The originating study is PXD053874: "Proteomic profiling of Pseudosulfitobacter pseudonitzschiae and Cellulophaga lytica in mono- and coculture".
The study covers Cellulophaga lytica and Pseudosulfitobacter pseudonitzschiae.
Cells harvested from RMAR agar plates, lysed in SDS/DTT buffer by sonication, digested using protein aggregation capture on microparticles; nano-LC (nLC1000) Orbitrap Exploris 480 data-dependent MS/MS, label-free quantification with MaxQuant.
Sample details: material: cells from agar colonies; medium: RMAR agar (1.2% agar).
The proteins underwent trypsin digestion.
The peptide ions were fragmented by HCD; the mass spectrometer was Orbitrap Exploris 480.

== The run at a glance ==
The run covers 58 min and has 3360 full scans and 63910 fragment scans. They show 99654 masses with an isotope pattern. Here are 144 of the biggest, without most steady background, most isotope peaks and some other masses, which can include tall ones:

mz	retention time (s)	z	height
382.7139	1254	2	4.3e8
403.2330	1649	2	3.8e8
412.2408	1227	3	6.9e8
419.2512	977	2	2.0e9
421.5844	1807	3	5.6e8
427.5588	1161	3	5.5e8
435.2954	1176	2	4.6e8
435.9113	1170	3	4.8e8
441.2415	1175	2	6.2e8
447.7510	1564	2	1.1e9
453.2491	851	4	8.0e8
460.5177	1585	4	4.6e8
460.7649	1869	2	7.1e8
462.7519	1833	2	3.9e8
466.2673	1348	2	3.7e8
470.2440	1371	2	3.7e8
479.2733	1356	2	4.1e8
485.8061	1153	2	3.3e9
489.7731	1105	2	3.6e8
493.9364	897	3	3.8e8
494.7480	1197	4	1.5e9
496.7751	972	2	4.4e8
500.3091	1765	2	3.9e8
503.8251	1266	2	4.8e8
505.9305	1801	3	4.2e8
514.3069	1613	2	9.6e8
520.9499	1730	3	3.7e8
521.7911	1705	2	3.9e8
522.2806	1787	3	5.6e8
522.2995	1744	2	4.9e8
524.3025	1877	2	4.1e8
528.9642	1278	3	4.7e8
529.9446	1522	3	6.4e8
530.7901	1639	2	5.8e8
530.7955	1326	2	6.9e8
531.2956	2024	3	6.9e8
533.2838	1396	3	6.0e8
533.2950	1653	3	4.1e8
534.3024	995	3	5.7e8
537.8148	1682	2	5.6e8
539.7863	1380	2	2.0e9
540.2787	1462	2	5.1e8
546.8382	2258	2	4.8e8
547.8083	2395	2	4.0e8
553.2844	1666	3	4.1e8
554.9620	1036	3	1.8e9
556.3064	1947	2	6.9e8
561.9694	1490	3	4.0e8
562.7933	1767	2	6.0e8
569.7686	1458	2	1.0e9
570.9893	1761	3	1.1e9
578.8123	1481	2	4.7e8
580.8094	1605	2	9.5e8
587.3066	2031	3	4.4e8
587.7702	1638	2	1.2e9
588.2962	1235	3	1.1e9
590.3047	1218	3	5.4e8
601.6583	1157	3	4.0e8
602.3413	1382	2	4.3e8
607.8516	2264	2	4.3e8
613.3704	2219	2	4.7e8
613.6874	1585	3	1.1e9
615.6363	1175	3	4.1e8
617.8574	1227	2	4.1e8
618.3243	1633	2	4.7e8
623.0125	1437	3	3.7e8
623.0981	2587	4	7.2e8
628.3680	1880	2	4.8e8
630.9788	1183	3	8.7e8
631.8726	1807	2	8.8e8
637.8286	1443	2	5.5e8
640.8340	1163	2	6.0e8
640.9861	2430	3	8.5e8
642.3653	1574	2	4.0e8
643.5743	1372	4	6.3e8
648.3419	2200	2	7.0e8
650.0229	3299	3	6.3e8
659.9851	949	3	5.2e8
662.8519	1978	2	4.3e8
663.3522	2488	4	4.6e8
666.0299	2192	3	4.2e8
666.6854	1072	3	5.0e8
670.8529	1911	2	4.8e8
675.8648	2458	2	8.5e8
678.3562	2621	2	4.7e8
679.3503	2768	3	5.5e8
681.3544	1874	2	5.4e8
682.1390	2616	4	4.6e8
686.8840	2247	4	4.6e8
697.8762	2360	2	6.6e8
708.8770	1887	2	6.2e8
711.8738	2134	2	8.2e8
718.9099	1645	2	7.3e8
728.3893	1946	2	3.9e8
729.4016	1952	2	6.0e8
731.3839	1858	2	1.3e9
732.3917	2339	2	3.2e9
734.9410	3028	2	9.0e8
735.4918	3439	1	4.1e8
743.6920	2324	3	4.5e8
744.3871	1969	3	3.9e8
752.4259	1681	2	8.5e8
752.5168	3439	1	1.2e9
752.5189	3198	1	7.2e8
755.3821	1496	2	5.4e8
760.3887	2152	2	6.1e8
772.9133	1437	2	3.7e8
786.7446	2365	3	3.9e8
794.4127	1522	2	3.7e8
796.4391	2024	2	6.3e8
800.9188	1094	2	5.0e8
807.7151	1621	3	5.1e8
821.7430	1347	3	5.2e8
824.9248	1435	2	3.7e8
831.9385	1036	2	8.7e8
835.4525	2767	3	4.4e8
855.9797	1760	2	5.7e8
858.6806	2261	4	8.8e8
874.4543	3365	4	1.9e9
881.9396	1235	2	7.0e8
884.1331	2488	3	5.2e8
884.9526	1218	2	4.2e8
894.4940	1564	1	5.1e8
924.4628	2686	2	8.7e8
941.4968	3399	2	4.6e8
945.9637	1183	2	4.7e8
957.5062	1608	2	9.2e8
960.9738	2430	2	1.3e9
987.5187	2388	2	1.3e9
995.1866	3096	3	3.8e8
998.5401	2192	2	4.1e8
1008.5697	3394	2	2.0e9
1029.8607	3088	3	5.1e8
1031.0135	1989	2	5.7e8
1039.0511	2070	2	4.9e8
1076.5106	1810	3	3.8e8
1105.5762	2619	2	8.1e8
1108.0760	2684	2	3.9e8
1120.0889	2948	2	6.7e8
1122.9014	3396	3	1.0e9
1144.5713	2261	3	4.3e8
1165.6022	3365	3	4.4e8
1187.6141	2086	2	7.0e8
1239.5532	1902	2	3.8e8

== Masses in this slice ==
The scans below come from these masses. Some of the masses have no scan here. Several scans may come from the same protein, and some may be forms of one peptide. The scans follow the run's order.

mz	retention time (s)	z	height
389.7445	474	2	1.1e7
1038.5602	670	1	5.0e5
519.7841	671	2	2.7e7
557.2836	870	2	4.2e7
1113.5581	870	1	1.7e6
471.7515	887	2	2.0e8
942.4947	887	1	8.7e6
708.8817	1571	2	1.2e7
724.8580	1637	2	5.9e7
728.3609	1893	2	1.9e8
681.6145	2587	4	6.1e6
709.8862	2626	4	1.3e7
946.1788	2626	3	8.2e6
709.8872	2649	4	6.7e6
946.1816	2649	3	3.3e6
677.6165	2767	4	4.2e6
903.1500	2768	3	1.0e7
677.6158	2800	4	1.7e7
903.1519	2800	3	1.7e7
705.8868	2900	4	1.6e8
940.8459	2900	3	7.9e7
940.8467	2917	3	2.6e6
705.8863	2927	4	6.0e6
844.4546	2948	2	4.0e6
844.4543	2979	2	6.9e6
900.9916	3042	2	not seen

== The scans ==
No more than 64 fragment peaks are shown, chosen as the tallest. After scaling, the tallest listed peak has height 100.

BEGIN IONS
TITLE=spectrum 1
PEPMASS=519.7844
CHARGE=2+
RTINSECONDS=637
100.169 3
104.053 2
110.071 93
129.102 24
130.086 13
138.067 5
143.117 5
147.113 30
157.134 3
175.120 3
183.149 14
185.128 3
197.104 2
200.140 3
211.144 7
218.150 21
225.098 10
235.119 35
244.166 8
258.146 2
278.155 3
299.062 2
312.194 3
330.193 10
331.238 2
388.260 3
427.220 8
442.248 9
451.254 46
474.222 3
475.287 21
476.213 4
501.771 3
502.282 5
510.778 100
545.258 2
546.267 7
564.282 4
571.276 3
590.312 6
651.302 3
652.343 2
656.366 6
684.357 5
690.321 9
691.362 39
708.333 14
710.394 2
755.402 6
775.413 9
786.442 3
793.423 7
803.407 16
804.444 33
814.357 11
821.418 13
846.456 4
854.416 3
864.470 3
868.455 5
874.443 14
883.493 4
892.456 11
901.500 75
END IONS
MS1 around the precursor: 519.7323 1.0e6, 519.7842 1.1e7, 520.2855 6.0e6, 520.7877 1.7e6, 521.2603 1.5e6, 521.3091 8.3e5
Matched peaks:
* 110.071 = immonium H
* 129.102 = y1-H2O
* 130.086 = y1-NH3
* 147.113 = y1
* 157.134 = internal-LA-CO
* 183.149 = internal-PL-CO
* 185.128 = internal-LA
* 200.140 = y2-H2O
* 211.144 = internal-PL
* 218.150 = y2
* 235.119 = b2
* 258.146 = internal-SGL
* 312.194 = internal-PLT
* 330.193 = b3-H2O
* 331.238 = y3
* 388.260 = y4
* 427.220 = internal-PLTD
* 442.248 = y9-H2O^2
* 451.254 = y9^2
* 475.287 = y5
* 510.778 = parent-H2O^2
* 546.267 = b5-H2O
* 564.282 = b5
* 571.276 = internal-PLTDSG
* 590.312 = y6
* 651.302 = b6
* 690.321 = b7-H2O
* 691.362 = y7
* 708.333 = b7
* 786.442 = y8-H2O
* 793.423 = a8
* 803.407 = b8-H2O
* 804.444 = y8
* 821.418 = b8
* 874.443 = b9-H2O
* 883.493 = y9-H2O
* 892.456 = b9
* 901.500 = y9
Best hit: HPLTDSGLAK
Confidence: 99%

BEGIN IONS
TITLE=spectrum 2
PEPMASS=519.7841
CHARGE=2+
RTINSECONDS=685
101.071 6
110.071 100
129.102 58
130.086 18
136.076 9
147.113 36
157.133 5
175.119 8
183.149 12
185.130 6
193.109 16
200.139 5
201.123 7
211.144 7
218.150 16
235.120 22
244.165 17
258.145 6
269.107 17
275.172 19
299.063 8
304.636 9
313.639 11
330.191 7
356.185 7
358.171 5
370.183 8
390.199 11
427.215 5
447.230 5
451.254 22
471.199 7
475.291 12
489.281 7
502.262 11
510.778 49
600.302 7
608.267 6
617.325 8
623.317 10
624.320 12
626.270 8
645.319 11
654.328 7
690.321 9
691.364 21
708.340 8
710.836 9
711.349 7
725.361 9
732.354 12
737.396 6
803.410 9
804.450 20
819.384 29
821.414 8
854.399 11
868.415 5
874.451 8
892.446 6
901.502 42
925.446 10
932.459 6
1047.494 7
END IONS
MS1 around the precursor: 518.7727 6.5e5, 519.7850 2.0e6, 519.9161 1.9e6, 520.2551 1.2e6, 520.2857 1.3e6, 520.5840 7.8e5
The same precursor as scan 1. Recurring here: scan 1's b9, y1, y2, y5, y7, y8, y9 and y9^2.
Matched peaks:
* 110.071 = immonium H
* 129.102 = y1-H2O
* 130.086 = y1-NH3
* 147.113 = y1
* 157.133 = internal-LA-CO
* 183.149 = internal-PL-CO
* 185.130 = internal-LA
* 200.139 = y2-H2O
* 201.123 = y2-NH3
* 211.144 = internal-PL
* 218.150 = y2
* 235.120 = b2
* 258.145 = internal-SGL
* 330.191 = b3-H2O
* 451.254 = y9^2
* 475.291 = y5
* 510.778 = parent-H2O^2
* 690.321 = b7-H2O
* 691.364 = y7
* 708.340 = b7
* 803.410 = b8-H2O
* 804.450 = y8
* 821.414 = b8
* 874.451 = b9-H2O
* 892.446 = b9
* 901.502 = y9
Best hit: HPLTDSGLAK
Confidence: 99%
Probably mixed in: HMGGKDLSDQVDGAK, charge 3, m/z 519.92; its peaks: b2 269.107, y3 275.172, y4 390.199, y6 617.325, b6 626.270, y7 732.354, y8 819.384, y10 1047.494

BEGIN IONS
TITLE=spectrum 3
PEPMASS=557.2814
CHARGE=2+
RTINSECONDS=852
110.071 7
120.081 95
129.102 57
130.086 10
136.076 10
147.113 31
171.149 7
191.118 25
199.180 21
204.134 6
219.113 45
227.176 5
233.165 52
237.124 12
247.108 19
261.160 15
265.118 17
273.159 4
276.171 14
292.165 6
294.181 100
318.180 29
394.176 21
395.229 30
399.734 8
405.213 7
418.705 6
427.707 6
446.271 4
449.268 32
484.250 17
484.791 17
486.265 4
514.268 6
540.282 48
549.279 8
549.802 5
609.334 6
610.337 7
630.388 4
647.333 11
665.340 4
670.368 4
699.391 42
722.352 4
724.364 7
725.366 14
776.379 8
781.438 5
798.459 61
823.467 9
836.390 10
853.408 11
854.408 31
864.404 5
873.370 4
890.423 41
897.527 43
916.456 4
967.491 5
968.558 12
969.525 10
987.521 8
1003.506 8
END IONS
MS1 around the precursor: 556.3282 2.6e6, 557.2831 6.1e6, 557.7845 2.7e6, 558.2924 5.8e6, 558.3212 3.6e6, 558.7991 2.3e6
Matched peaks:
* 120.081 = immonium F
* 136.076 = immonium Y
* 233.165 = a2
* 261.160 = b2
* 318.180 = y3
* 446.271 = y4
* 609.334 = y5
* 724.364 = y6
* 836.390 = y7-NH3
* 853.408 = y7
Best hit: FLEDYKKGN
Confidence: 99%

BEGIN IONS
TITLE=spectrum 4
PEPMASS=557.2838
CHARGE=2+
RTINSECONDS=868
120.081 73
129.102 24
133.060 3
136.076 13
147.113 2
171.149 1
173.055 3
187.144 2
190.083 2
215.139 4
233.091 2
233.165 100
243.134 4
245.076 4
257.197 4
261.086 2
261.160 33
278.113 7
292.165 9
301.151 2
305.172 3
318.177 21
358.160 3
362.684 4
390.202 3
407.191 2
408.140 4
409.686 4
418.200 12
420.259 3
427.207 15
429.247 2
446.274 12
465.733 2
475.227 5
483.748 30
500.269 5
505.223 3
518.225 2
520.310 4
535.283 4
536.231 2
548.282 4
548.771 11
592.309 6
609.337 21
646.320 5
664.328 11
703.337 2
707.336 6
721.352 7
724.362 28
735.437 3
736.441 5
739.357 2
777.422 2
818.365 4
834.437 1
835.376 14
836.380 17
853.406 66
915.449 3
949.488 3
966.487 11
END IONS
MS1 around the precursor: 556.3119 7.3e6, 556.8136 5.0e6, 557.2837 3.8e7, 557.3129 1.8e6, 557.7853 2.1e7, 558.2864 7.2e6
The same precursor as scan 3 and at about the same time. The peaks in common include that scan's b2, y3, y4, y5, y6 and y7.
Matched peaks:
* 120.081 = immonium F
* 133.060 = y1
* 136.076 = immonium Y
* 173.055 = y2-NH3
* 190.083 = y2
* 215.139 = internal-LE-CO
* 233.165 = a2
* 243.134 = internal-LE
* 245.076 = internal-ED
* 257.197 = internal-KK
* 261.160 = b2
* 292.165 = internal-YK
* 301.151 = y3-NH3
* 305.172 = y5^2
* 318.177 = y3
* 358.160 = internal-LED
* 362.684 = y6^2
* 390.202 = b3
* 407.191 = internal-DYK
* 408.140 = internal-EDY
* 418.200 = y7-H2O^2
* 420.259 = internal-YKK
* 427.207 = y7^2
* 429.247 = y4-NH3
* 446.274 = y4
* 483.748 = y8^2
* 536.231 = internal-EDYK
* 548.282 = parent-H2O^2
* 548.771 = parent-NH3^2
* 592.309 = y5-NH3
* 609.337 = y5
* 707.336 = y6-NH3
* 724.362 = y6
* 836.380 = y7-NH3
* 853.406 = y7
* 966.487 = y8
Best hit: FLEDYKKGN
Confidence: 99%

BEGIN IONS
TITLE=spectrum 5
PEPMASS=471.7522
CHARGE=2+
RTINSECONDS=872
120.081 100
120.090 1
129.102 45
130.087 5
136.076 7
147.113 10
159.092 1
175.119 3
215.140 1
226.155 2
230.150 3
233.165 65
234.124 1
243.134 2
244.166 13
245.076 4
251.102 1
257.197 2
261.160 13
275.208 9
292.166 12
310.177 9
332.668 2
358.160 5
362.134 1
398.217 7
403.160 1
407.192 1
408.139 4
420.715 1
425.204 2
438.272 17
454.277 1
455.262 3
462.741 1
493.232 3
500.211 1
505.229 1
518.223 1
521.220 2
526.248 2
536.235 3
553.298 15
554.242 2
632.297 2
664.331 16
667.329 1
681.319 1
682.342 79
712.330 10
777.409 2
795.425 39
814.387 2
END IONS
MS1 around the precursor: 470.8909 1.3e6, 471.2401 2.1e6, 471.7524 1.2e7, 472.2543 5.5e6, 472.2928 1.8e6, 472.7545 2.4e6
Against scan 3, this peptide measures about 171.06 Da lighter. The peaks in common include that scan's b2. Shifted by that mass: scan 3's y4 to 275.208 (y2 here), y5 to 438.272 (y3 here), y6 to 553.298 (y4 here), y7 to 682.342 (y5 here).
Matched peaks:
* 120.081 = immonium F
* 129.102 = y1-H2O
* 130.087 = y1-NH3
* 136.076 = immonium Y
* 147.113 = y1
* 215.140 = internal-LE-CO
* 233.165 = a2
* 243.134 = internal-LE
* 245.076 = internal-ED
* 257.197 = y2-H2O
* 261.160 = b2
* 275.208 = y2
* 292.166 = internal-YK
* 332.668 = y5-H2O^2
* 358.160 = internal-LED
* 398.217 = y6^2
* 407.192 = internal-DYK
* 408.139 = internal-EDY
* 438.272 = y3
* 462.741 = parent-H2O^2
* 505.229 = b4
* 536.235 = internal-EDYK
* 553.298 = y4
* 664.331 = y5-H2O
* 682.342 = y5
* 777.409 = y6-H2O
* 795.425 = y6
Best hit: FLEDYKK
Confidence: 99%

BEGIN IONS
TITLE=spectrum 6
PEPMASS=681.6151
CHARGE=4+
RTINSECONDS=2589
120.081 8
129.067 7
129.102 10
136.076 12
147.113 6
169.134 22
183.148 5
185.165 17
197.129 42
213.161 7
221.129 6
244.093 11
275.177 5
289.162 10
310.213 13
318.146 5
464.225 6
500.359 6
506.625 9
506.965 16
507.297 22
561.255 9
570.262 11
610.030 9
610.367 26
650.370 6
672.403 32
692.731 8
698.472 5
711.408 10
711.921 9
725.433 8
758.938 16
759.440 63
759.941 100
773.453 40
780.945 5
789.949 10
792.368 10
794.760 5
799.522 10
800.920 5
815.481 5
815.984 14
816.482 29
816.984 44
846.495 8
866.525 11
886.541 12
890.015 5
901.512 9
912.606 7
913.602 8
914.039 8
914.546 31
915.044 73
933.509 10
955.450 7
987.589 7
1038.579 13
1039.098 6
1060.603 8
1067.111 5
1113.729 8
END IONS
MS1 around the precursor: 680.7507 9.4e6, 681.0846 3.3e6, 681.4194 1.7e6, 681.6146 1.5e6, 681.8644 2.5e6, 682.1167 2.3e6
Matched peaks:
* 129.067 = b2
* 129.102 = y1-H2O
* 147.113 = y1
* 244.093 = b3
* 692.731 = y20^3
* 725.433 = y14^2
* 780.945 = y15-H2O^2
* 789.949 = y15^2
* 846.495 = y16^2
* 890.015 = y17^2
* 901.512 = y9
* 933.509 = y18^2
* 1038.579 = y20^2
* 1067.111 = y21^2
Best hit: GADVM[+15.9949]TGPLSSIEGLLKHPLTDSGLAK
Confidence: 90%

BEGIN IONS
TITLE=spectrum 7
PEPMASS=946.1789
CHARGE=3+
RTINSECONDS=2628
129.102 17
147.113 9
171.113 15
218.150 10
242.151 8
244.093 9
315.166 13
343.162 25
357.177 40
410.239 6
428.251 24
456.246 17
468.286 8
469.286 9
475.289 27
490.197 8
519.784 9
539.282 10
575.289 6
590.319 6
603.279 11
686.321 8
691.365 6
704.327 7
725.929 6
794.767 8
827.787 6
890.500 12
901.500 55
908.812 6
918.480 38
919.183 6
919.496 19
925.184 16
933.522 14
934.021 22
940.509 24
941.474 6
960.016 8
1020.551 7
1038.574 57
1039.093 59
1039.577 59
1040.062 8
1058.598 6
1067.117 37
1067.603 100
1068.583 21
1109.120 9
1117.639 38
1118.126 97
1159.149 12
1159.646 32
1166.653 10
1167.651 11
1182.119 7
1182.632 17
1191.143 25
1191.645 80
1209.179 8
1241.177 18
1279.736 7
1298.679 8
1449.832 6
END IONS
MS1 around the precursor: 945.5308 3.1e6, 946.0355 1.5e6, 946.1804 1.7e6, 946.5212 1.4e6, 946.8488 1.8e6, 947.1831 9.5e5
Compared with scan 6, the neutral mass is about 113.08 Da heavier. The peaks in common include that scan's y1, y9 and y18^2. Moved by the same mass: that scan's b2 to 242.151 (b3 here), b3 to 357.177 (b4 here).
Matched peaks:
* 129.102 = y1-H2O
* 147.113 = y1
* 171.113 = b2
* 218.150 = y2
* 242.151 = b3
* 244.093 = internal-GAD
* 343.162 = internal-GADV
* 357.177 = b4
* 428.251 = a5
* 456.246 = b5
* 475.289 = y5
* 519.784 = y10^2
* 539.282 = b6-CH4SO
* 575.289 = a6
* 590.319 = y6
* 603.279 = b6
* 686.321 = b7-H2O
* 691.365 = y7
* 704.327 = b7
* 901.500 = y9
* 933.522 = y18^2
* 934.021 = y18^2 M+1
* 940.509 = parent-NH3^3
* 1020.551 = y10-H2O
* 1058.598 = y21-NH3^2
* 1109.120 = y22-NH3^2
* 1117.639 = y22^2
* 1159.149 = y23-CH4SO^2
* 1159.646 = y23-CH4SO^2 M+1
* 1166.653 = y11
* 1167.651 = y11 M+1
* 1182.632 = y23-NH3^2
* 1191.143 = y23^2
* 1279.736 = y12
* 1449.832 = y14
Best hit: IGADVM[+15.9949]TGPLSSIEGLLKHPLTDSGLAK
Confidence: 99%

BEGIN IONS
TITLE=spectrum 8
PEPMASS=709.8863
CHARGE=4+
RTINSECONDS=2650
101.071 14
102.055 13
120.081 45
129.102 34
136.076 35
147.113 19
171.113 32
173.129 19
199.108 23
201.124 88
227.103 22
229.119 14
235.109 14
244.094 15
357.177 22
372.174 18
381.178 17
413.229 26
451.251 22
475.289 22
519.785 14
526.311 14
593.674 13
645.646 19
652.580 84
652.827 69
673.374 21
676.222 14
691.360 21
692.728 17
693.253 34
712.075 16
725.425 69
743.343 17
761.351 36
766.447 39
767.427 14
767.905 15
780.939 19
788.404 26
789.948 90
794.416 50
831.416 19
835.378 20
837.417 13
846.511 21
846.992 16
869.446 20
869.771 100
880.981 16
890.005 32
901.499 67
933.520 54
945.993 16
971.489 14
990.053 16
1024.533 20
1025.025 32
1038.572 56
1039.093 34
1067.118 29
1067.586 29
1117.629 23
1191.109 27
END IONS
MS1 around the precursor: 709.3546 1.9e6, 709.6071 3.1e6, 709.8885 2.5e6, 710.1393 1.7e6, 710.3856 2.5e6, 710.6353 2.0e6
The same neutral mass as scan 7, in a different charge state and at about the same time. Recurring here: scan 7's b4, y1, y5, y7, y9, y10^2, y18^2 and y22^2.
Matched peaks:
* 102.055 = immonium E
* 129.102 = y1-H2O
* 147.113 = y1
* 171.113 = b2
* 201.124 = y2-NH3
* 244.094 = internal-GAD
* 357.177 = b4
* 451.251 = y9^2
* 475.289 = y5
* 519.785 = y10^2
* 593.674 = y17^3
* 691.360 = y7
* 692.728 = y20^3
* 725.425 = y14^2
* 743.343 = b8-H2O
* 761.351 = b8
* 780.939 = y15-H2O^2
* 789.948 = y15^2
* 890.005 = y17^2
* 901.499 = y9
* 933.520 = y18^2
* 971.489 = b10
* 990.053 = y19^2
* 1038.572 = y10
* 1117.629 = y22^2
Best hit: IGADVM[+15.9949]TGPLSSIEGLLKHPLTDSGLAK
Confidence: 99%
Probably mixed in: DLPEGFQSAEFLKEHGFLDFITHR, charge 4, m/z 709.11; its peaks: b2 229.119, y3 413.229, y4 526.311, y5 673.374, y6 788.404

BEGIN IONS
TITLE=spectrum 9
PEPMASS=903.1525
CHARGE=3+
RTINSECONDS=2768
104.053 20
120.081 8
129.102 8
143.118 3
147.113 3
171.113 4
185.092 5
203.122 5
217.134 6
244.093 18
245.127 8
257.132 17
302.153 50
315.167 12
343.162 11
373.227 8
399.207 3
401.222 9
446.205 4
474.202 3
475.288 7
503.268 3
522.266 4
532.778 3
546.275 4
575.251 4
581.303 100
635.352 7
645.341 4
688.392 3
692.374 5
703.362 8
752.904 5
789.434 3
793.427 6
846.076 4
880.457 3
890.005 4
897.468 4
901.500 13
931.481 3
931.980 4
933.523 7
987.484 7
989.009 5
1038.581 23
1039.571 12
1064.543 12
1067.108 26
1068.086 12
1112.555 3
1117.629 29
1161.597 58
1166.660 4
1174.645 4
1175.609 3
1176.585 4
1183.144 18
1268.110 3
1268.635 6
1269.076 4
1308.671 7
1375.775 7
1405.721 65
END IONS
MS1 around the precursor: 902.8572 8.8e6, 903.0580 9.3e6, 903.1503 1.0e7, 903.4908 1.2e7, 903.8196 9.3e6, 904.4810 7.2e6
Relative to scan 6, this peptide measures about 16.00 Da lighter. The peaks in common include that scan's b3, y1, y9, y17^2, y18^2 and y21^2.
Matched peaks:
* 104.053 = immonium M
* 129.102 = y1-H2O
* 147.113 = y1
* 244.093 = b3
* 315.167 = a4
* 343.162 = b4
* 446.205 = a5
* 474.202 = b5
* 475.288 = y5
* 575.251 = b6
* 890.005 = y17^2
* 897.468 = parent-NH3^3
* 901.500 = y9
* 933.523 = y18^2
* 1067.108 = y21^2
* 1117.629 = y22^2
* 1166.660 = y11
* 1183.144 = y23^2
Best hit: GADVMTGPLSSIEGLLKHPLTDSGLAK
Confidence: 90%

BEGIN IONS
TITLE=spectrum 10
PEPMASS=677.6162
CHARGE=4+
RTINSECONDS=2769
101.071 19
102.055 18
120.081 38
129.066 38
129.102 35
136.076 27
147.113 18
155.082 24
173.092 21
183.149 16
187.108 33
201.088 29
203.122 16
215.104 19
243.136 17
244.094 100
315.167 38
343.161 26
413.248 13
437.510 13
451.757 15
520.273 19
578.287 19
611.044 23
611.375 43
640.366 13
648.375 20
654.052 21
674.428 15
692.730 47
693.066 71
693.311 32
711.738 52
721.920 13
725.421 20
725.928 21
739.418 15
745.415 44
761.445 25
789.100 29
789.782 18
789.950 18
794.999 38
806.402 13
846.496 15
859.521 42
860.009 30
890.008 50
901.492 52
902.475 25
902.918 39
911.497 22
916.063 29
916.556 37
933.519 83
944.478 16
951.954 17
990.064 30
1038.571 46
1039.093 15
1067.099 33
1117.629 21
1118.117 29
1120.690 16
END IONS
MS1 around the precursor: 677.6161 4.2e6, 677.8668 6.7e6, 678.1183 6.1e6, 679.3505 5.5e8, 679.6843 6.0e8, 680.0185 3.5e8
The same neutral mass as scan 9, in a different charge state and at about the same time. Recurring here: scan 9's b3, b4, y1, y9, y17^2, y18^2, y21^2 and y22^2.
Matched peaks:
* 101.071 = a2
* 102.055 = immonium E
* 129.066 = b2
* 129.102 = y1-H2O
* 147.113 = y1
* 155.082 = internal-GP
* 187.108 = internal-DV-CO
* 215.104 = internal-DV
* 243.136 = internal-IE
* 244.094 = b3
* 315.167 = a4
* 343.161 = b4
* 640.366 = y12^2
* 692.730 = y20^3
* 693.066 = y20^3 M+1
* 711.738 = y21^3
* 725.421 = y14^2
* 725.928 = y14^2 M+1
* 745.415 = y22^3
* 789.100 = y23^3
* 789.950 = y15^2
* 846.496 = y16^2
* 890.008 = y17^2
* 901.492 = y9
* 933.519 = y18^2
* 990.064 = y19^2
* 1038.571 = y10
* 1067.099 = y21^2
* 1117.629 = y22^2
Best hit: GADVMTGPLSSIEGLLKHPLTDSGLAK
Confidence: 99%

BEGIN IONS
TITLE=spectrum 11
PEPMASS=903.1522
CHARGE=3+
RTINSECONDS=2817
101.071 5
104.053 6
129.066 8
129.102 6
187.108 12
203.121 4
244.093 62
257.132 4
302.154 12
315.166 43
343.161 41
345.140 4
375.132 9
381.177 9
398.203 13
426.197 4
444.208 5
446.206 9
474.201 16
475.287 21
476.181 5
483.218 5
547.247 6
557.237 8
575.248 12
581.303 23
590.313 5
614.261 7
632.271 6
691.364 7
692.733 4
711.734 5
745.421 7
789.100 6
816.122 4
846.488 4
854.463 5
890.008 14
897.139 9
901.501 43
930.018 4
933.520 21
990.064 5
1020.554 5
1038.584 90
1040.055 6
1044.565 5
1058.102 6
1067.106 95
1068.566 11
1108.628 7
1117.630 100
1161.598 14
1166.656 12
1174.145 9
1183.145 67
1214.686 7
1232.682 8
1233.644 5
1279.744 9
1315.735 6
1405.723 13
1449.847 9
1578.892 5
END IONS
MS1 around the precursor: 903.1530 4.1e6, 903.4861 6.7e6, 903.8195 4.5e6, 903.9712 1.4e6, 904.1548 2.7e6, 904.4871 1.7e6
The same precursor as scan 9. The peaks in common include scan 9's y5, y9, y11, y17^2, y18^2, y21^2, y22^2 and y23^2.
Matched peaks:
* 101.071 = a2
* 104.053 = immonium M
* 129.066 = b2
* 129.102 = y1-H2O
* 244.093 = b3
* 315.166 = a4
* 343.161 = b4
* 446.206 = a5
* 474.201 = b5
* 475.287 = y5
* 557.237 = b6-H2O
* 575.248 = b6
* 590.313 = y6
* 614.261 = b7-H2O
* 632.271 = b7
* 691.364 = y7
* 846.488 = y16^2
* 890.008 = y17^2
* 897.139 = parent-H2O^3
* 901.501 = y9
* 933.520 = y18^2
* 990.064 = y19^2
* 1020.554 = y10-H2O
* 1038.584 = y20^2
* 1058.102 = y21-H2O^2
* 1067.106 = y21^2
* 1108.628 = y22-H2O^2
* 1117.630 = y22^2
* 1166.656 = y11
* 1174.145 = y23-H2O^2
* 1183.145 = y23^2
* 1232.682 = y24^2
* 1279.744 = y12
* 1449.847 = y14
* 1578.892 = y15
Best hit: GADVMTGPLSSIEGLLKHPLTDSGLAK
Confidence: 99%

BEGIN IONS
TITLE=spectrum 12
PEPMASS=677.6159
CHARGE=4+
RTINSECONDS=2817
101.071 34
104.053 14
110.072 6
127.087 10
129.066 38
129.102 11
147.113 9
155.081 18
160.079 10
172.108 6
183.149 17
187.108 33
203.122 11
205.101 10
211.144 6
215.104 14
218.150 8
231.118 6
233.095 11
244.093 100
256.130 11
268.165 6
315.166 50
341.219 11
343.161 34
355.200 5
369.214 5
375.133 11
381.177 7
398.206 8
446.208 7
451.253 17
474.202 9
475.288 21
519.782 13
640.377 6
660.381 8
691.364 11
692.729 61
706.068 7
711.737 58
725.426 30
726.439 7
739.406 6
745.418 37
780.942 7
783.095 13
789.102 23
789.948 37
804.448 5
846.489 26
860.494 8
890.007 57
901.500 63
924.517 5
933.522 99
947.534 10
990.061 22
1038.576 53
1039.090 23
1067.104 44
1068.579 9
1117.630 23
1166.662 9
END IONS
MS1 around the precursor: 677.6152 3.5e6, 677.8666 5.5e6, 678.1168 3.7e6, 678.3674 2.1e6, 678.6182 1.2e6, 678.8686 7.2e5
Same neutral mass as scan 11, at another charge and at about the same time. Shared peaks include scan 11's y9, y11, y16^2, y17^2, y18^2, y19^2, y21^2 and y22^2.
Matched peaks:
* 101.071 = a2
* 104.053 = immonium M
* 110.072 = immonium H
* 127.087 = internal-GP-CO
* 129.066 = b2
* 129.102 = y1-H2O
* 147.113 = y1
* 155.081 = internal-GP
* 183.149 = internal-PL-CO
* 187.108 = internal-DV-CO
* 203.122 = internal-VM-CO
* 205.101 = internal-MT-CO
* 211.144 = internal-PL
* 215.104 = internal-DV
* 218.150 = y2
* 231.118 = internal-VM
* 233.095 = internal-MT
* 244.093 = b3
* 256.130 = internal-TGP
* 268.165 = internal-GPL
* 315.166 = a4
* 343.161 = b4
* 355.200 = internal-GPLS
* 369.214 = internal-TGPL
* 446.208 = a5
* 451.253 = y9^2
* 474.202 = b5
* 475.288 = y5
* 519.782 = y10^2
* 640.377 = y12^2
* 660.381 = y19^3
* 691.364 = y7
* 692.729 = y20^3
* 711.737 = y21^3
* 725.426 = y14^2
* 745.418 = y22^3
* 780.942 = y15-H2O^2
* 789.102 = y23^3
* 789.948 = y15^2
* 804.448 = y8
* 846.489 = y16^2
* 890.007 = y17^2
* 901.500 = y9
* 924.517 = y18-H2O^2
* 933.522 = y18^2
* 990.061 = y19^2
* 1067.104 = y21^2
* 1117.630 = y22^2
* 1166.662 = y11
Best hit: GADVMTGPLSSIEGLLKHPLTDSGLAK
Confidence: 99%

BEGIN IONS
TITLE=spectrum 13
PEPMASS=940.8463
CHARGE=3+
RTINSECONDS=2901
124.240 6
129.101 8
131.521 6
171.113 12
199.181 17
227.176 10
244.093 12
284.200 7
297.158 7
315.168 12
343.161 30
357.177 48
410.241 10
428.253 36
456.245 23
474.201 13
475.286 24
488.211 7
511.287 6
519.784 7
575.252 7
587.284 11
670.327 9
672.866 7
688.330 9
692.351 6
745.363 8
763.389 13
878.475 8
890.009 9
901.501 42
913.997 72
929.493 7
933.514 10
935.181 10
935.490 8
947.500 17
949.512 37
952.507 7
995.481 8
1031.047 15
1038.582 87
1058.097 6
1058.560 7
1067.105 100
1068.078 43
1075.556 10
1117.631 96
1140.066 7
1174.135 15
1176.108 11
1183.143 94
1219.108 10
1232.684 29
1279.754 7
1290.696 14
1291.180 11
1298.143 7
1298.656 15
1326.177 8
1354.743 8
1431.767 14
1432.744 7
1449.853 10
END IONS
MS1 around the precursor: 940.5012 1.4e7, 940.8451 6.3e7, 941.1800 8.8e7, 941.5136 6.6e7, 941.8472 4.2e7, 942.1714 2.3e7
Compared with scan 7, the neutral mass is about 16.00 Da lighter. Shared peaks include scan 7's b5, y5, y9, y10^2, y12, y14, y18^2 and y22^2. Shifted by that mass, divided by the ion's charge: that scan's b6 to 587.284, b7 to 688.330, y23^2 to 1183.143.
Matched peaks:
* 129.101 = y1-H2O
* 171.113 = b2
* 199.181 = internal-LL-CO
* 227.176 = internal-LL
* 244.093 = internal-GAD
* 343.161 = internal-GADV
* 357.177 = b4
* 428.253 = a5
* 456.245 = b5
* 475.286 = y5
* 519.784 = y10^2
* 587.284 = b6
* 670.327 = b7-H2O
* 688.330 = b7
* 745.363 = b8
* 890.009 = y17^2
* 901.501 = y9
* 933.514 = y18^2
* 935.181 = parent-NH3^3
* 1038.582 = y20^2
* 1058.097 = y21-H2O^2
* 1067.105 = y21^2
* 1117.631 = y22^2
* 1174.135 = y23-H2O^2
* 1183.143 = y23^2
* 1232.684 = y24^2
* 1279.754 = y12
* 1449.853 = y14
Best hit: IGADVMTGPLSSIEGLLKHPLTDSGLAK
Confidence: 90%

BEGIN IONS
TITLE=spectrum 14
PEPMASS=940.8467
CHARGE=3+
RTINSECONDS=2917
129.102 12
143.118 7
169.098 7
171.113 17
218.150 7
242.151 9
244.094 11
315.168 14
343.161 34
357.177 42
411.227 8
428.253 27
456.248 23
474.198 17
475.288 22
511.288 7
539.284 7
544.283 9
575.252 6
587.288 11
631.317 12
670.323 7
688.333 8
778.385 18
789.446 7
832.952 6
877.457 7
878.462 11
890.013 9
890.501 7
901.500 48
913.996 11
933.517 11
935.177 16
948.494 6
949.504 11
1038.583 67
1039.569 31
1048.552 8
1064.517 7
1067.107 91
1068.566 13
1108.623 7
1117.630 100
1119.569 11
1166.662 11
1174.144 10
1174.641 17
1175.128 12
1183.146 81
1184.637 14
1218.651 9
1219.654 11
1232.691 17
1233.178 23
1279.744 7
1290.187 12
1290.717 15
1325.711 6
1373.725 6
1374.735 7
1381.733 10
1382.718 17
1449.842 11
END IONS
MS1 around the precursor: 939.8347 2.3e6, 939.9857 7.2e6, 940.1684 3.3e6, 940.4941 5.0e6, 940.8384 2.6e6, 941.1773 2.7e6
The same precursor as scan 13 and at about the same time. Recurring here: that scan's y14, y17^2, y18^2, y20^2, y21^2, y22^2, y23^2 and y24^2.
Matched peaks:
* 129.102 = y1-H2O
* 143.118 = a2
* 171.113 = b2
* 218.150 = y2
* 242.151 = b3
* 244.094 = internal-GAD
* 343.161 = internal-GADV
* 357.177 = b4
* 428.253 = a5
* 456.248 = b5
* 475.288 = y5
* 587.288 = b6
* 670.323 = b7-H2O
* 688.333 = b7
* 890.013 = y17^2
* 901.500 = y9
* 933.517 = y18^2
* 935.177 = parent-NH3^3
* 1038.583 = y20^2
* 1067.107 = y21^2
* 1108.623 = y22-H2O^2
* 1117.630 = y22^2
* 1166.662 = y11
* 1174.144 = y23-H2O^2
* 1174.641 = y23-NH3^2
* 1183.146 = y23^2
* 1232.691 = y24^2
* 1279.744 = y12
* 1290.187 = y25^2
* 1325.711 = y26^2
* 1449.842 = y14
Best hit: IGADVMTGPLSSIEGLLKHPLTDSGLAK
Confidence: 99%
Probably mixed in: GINDAYLVASALKEPVIDAVFSSPANR, charge 3, m/z 939.83; its peaks: y5 544.283, y6 631.317, y7 778.385, y8 877.457, y9 948.494

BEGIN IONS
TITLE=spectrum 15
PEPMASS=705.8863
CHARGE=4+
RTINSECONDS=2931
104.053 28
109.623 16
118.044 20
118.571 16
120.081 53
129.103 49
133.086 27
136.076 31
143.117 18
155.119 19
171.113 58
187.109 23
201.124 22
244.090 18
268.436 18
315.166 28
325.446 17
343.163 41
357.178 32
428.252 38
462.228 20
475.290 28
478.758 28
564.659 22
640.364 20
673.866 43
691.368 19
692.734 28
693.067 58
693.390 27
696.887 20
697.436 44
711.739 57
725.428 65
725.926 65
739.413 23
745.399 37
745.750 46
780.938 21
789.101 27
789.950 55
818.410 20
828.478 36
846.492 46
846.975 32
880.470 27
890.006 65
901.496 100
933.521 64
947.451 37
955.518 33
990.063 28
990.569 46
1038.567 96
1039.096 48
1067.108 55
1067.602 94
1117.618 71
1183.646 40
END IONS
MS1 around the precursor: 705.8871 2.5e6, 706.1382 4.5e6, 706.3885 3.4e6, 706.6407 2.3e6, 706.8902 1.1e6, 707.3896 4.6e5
The same neutral mass as scan 13, at another charge. Recurring here: scan 13's b2, b4, y5, y9, y17^2, y18^2, y21^2 and y22^2.
Matched peaks:
* 104.053 = immonium M
* 129.103 = y1-H2O
* 143.117 = a2
* 171.113 = b2
* 201.124 = y2-NH3
* 343.163 = internal-GADV
* 357.178 = b4
* 475.290 = y5
* 564.659 = y16^3
* 640.364 = y12^2
* 691.368 = y7
* 692.734 = y20^3
* 693.067 = y20^3 M+1
* 711.739 = y21^3
* 725.428 = y14^2
* 725.926 = y14^2 M+1
* 780.938 = y15-H2O^2
* 789.101 = y23^3
* 789.950 = y15^2
* 846.492 = y16^2
* 890.006 = y17^2
* 901.496 = y9
* 933.521 = y18^2
* 990.063 = y19^2
* 990.569 = y19^2 M+1
* 1038.567 = y10
* 1067.108 = y21^2
* 1067.602 = y21^2 M+1
* 1117.618 = y22^2
Best hit: IGADVMTGPLSSIEGLLKHPLTDSGLAK
Confidence: 99%

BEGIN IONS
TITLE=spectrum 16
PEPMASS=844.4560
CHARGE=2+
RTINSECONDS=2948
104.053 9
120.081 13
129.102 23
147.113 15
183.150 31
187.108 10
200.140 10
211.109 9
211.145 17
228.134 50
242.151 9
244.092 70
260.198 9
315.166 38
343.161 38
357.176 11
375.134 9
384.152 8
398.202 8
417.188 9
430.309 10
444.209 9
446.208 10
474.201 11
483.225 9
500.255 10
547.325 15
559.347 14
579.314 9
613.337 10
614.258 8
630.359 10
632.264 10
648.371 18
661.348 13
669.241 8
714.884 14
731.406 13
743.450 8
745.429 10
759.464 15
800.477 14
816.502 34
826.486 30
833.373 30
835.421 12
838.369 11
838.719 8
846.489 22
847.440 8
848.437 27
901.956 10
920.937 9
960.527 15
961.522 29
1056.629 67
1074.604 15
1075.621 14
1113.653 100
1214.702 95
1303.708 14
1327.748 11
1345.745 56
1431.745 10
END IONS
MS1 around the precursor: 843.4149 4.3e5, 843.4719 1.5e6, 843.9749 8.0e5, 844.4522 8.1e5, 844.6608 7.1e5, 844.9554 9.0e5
Compared with scan 12, the neutral mass is about 1019.54 Da lighter. Shared peaks include scan 12's b3, b4, b5 and y1.
Matched peaks:
* 104.053 = immonium M
* 129.102 = y1-H2O
* 147.113 = y1
* 183.150 = internal-PL-CO
* 211.145 = internal-PL
* 244.092 = b3
* 260.198 = y2
* 315.166 = a4
* 343.161 = b4
* 430.309 = y4
* 446.208 = a5
* 474.201 = b5
* 559.347 = y5
* 614.258 = b7-H2O
* 632.264 = b7
* 759.464 = y7
* 846.489 = y8
* 1056.629 = y10
* 1113.653 = y11
* 1214.702 = y12
* 1327.748 = y13-H2O
* 1345.745 = y13
Best hit: GADVMTGPLSSIEGLLK
Confidence: 99%

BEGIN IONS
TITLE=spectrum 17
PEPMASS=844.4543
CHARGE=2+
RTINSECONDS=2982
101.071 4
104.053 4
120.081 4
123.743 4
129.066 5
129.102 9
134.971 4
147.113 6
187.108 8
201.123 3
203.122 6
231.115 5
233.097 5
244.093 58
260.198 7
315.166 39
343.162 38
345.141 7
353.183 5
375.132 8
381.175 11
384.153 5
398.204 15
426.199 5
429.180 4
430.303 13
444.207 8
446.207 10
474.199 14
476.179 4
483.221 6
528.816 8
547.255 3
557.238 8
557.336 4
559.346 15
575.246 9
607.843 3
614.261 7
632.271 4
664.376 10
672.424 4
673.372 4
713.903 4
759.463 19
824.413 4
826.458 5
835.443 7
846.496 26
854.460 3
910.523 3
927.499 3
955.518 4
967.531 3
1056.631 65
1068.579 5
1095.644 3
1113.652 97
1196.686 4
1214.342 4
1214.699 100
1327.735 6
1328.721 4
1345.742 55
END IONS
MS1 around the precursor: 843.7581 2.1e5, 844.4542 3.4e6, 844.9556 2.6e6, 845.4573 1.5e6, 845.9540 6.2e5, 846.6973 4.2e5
The same precursor as scan 16. Shared peaks include that scan's y4, y5, y7, y8, y10, y11, y12 and y13.
Matched peaks:
* 101.071 = a2
* 104.053 = immonium M
* 129.066 = b2
* 129.102 = y1-H2O
* 147.113 = y1
* 201.123 = internal-LS
* 203.122 = internal-VM-CO
* 231.115 = internal-VM
* 233.097 = internal-MT
* 244.093 = b3
* 260.198 = y2
* 315.166 = a4
* 343.162 = b4
* 430.303 = y4
* 446.207 = a5
* 474.199 = b5
* 528.816 = y10^2
* 547.255 = a6
* 557.238 = b6-H2O
* 557.336 = y11^2
* 559.346 = y5
* 575.246 = b6
* 614.261 = b7-H2O
* 632.271 = b7
* 664.376 = y13-H2O^2
* 672.424 = y6
* 673.372 = y13^2
* 713.903 = y14-H2O^2
* 759.463 = y7
* 835.443 = parent-H2O^2
* 846.496 = y8
* 1056.631 = y10
* 1095.644 = y11-H2O
* 1113.652 = y11
* 1196.686 = y12-H2O
* 1214.699 = y12
* 1327.735 = y13-H2O
* 1328.721 = y13-NH3
* 1345.742 = y13
Best hit: GADVMTGPLSSIEGLLK
Confidence: 99%

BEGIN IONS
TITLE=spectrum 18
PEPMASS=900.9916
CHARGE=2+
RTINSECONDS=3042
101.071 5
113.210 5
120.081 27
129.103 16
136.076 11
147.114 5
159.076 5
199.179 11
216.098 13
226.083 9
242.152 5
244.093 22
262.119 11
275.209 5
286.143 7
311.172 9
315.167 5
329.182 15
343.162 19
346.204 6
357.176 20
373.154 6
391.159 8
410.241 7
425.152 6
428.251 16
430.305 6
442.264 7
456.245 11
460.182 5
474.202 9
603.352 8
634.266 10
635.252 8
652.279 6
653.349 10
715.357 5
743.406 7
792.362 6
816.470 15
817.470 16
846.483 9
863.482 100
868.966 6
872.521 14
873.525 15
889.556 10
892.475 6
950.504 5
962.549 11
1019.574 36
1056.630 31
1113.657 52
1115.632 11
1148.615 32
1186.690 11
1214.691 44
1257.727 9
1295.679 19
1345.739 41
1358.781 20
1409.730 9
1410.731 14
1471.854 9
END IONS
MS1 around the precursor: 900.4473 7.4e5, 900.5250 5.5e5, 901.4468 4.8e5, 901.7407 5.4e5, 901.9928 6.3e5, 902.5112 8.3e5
Relative to scan 16, this peptide measures about 113.07 Da heavier. Shared peaks include that scan's y1, y4, y8, y10, y11, y12 and y13.
Matched peaks:
* 129.103 = y1-H2O
* 147.114 = y1
* 242.152 = b3
* 329.182 = a4
* 343.162 = internal-GADV
* 357.176 = b4
* 428.251 = a5
* 430.305 = y4
* 456.245 = b5
* 846.483 = y8
* 892.475 = parent-NH3^2
* 1056.630 = y10
* 1113.657 = y11
* 1214.691 = y12
* 1345.739 = y13
Best hit: IGADVMTGPLSSIEGLLK
Confidence: 99%
Probably mixed in: ENFNFEGVPISLFMR, charge 2, m/z 900.44; its peaks: b2 244.093, b3 391.159, y7 863.482, y8 962.549, y9 1019.574, y10 1148.615, y11 1295.679, y12 1409.730

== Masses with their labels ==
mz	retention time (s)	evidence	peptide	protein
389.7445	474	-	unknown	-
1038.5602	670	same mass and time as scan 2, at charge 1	HPLTDSGLAK	tal
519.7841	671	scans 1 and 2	HPLTDSGLAK	tal
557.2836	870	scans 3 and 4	FLEDYKKGN	tal
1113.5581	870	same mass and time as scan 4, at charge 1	FLEDYKKGN	tal
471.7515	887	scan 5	FLEDYKK	tal
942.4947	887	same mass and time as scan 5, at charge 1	FLEDYKK	tal
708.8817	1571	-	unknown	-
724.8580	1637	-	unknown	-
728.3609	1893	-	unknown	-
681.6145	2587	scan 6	GADVM[+15.9949]TGPLSSIEGLLKHPLTDSGLAK	tal
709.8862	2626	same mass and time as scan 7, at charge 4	IGADVM[+15.9949]TGPLSSIEGLLKHPLTDSGLAK	tal
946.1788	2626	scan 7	IGADVM[+15.9949]TGPLSSIEGLLKHPLTDSGLAK	tal
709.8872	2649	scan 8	IGADVM[+15.9949]TGPLSSIEGLLKHPLTDSGLAK	tal
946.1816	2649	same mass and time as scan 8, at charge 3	IGADVM[+15.9949]TGPLSSIEGLLKHPLTDSGLAK	tal
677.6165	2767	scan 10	GADVMTGPLSSIEGLLKHPLTDSGLAK	tal
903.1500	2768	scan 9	GADVMTGPLSSIEGLLKHPLTDSGLAK	tal
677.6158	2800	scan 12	GADVMTGPLSSIEGLLKHPLTDSGLAK	tal
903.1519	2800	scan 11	GADVMTGPLSSIEGLLKHPLTDSGLAK	tal
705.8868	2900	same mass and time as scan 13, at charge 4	IGADVMTGPLSSIEGLLKHPLTDSGLAK	tal
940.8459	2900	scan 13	IGADVMTGPLSSIEGLLKHPLTDSGLAK	tal
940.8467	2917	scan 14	IGADVMTGPLSSIEGLLKHPLTDSGLAK	tal
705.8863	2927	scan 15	IGADVMTGPLSSIEGLLKHPLTDSGLAK	tal
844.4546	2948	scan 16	GADVMTGPLSSIEGLLK	tal
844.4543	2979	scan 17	GADVMTGPLSSIEGLLK	tal
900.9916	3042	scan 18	IGADVMTGPLSSIEGLLK	tal

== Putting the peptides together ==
- Scans 1, 2, 3, 4, 5, 6, 7, 8, 9, 10, 11, 12, 13, 14, 15, 16, 17 and 18: 7 peptides of Probable transaldolase (tal, F0R9Y7). These scans cover residues 181-217 of its 217 residues.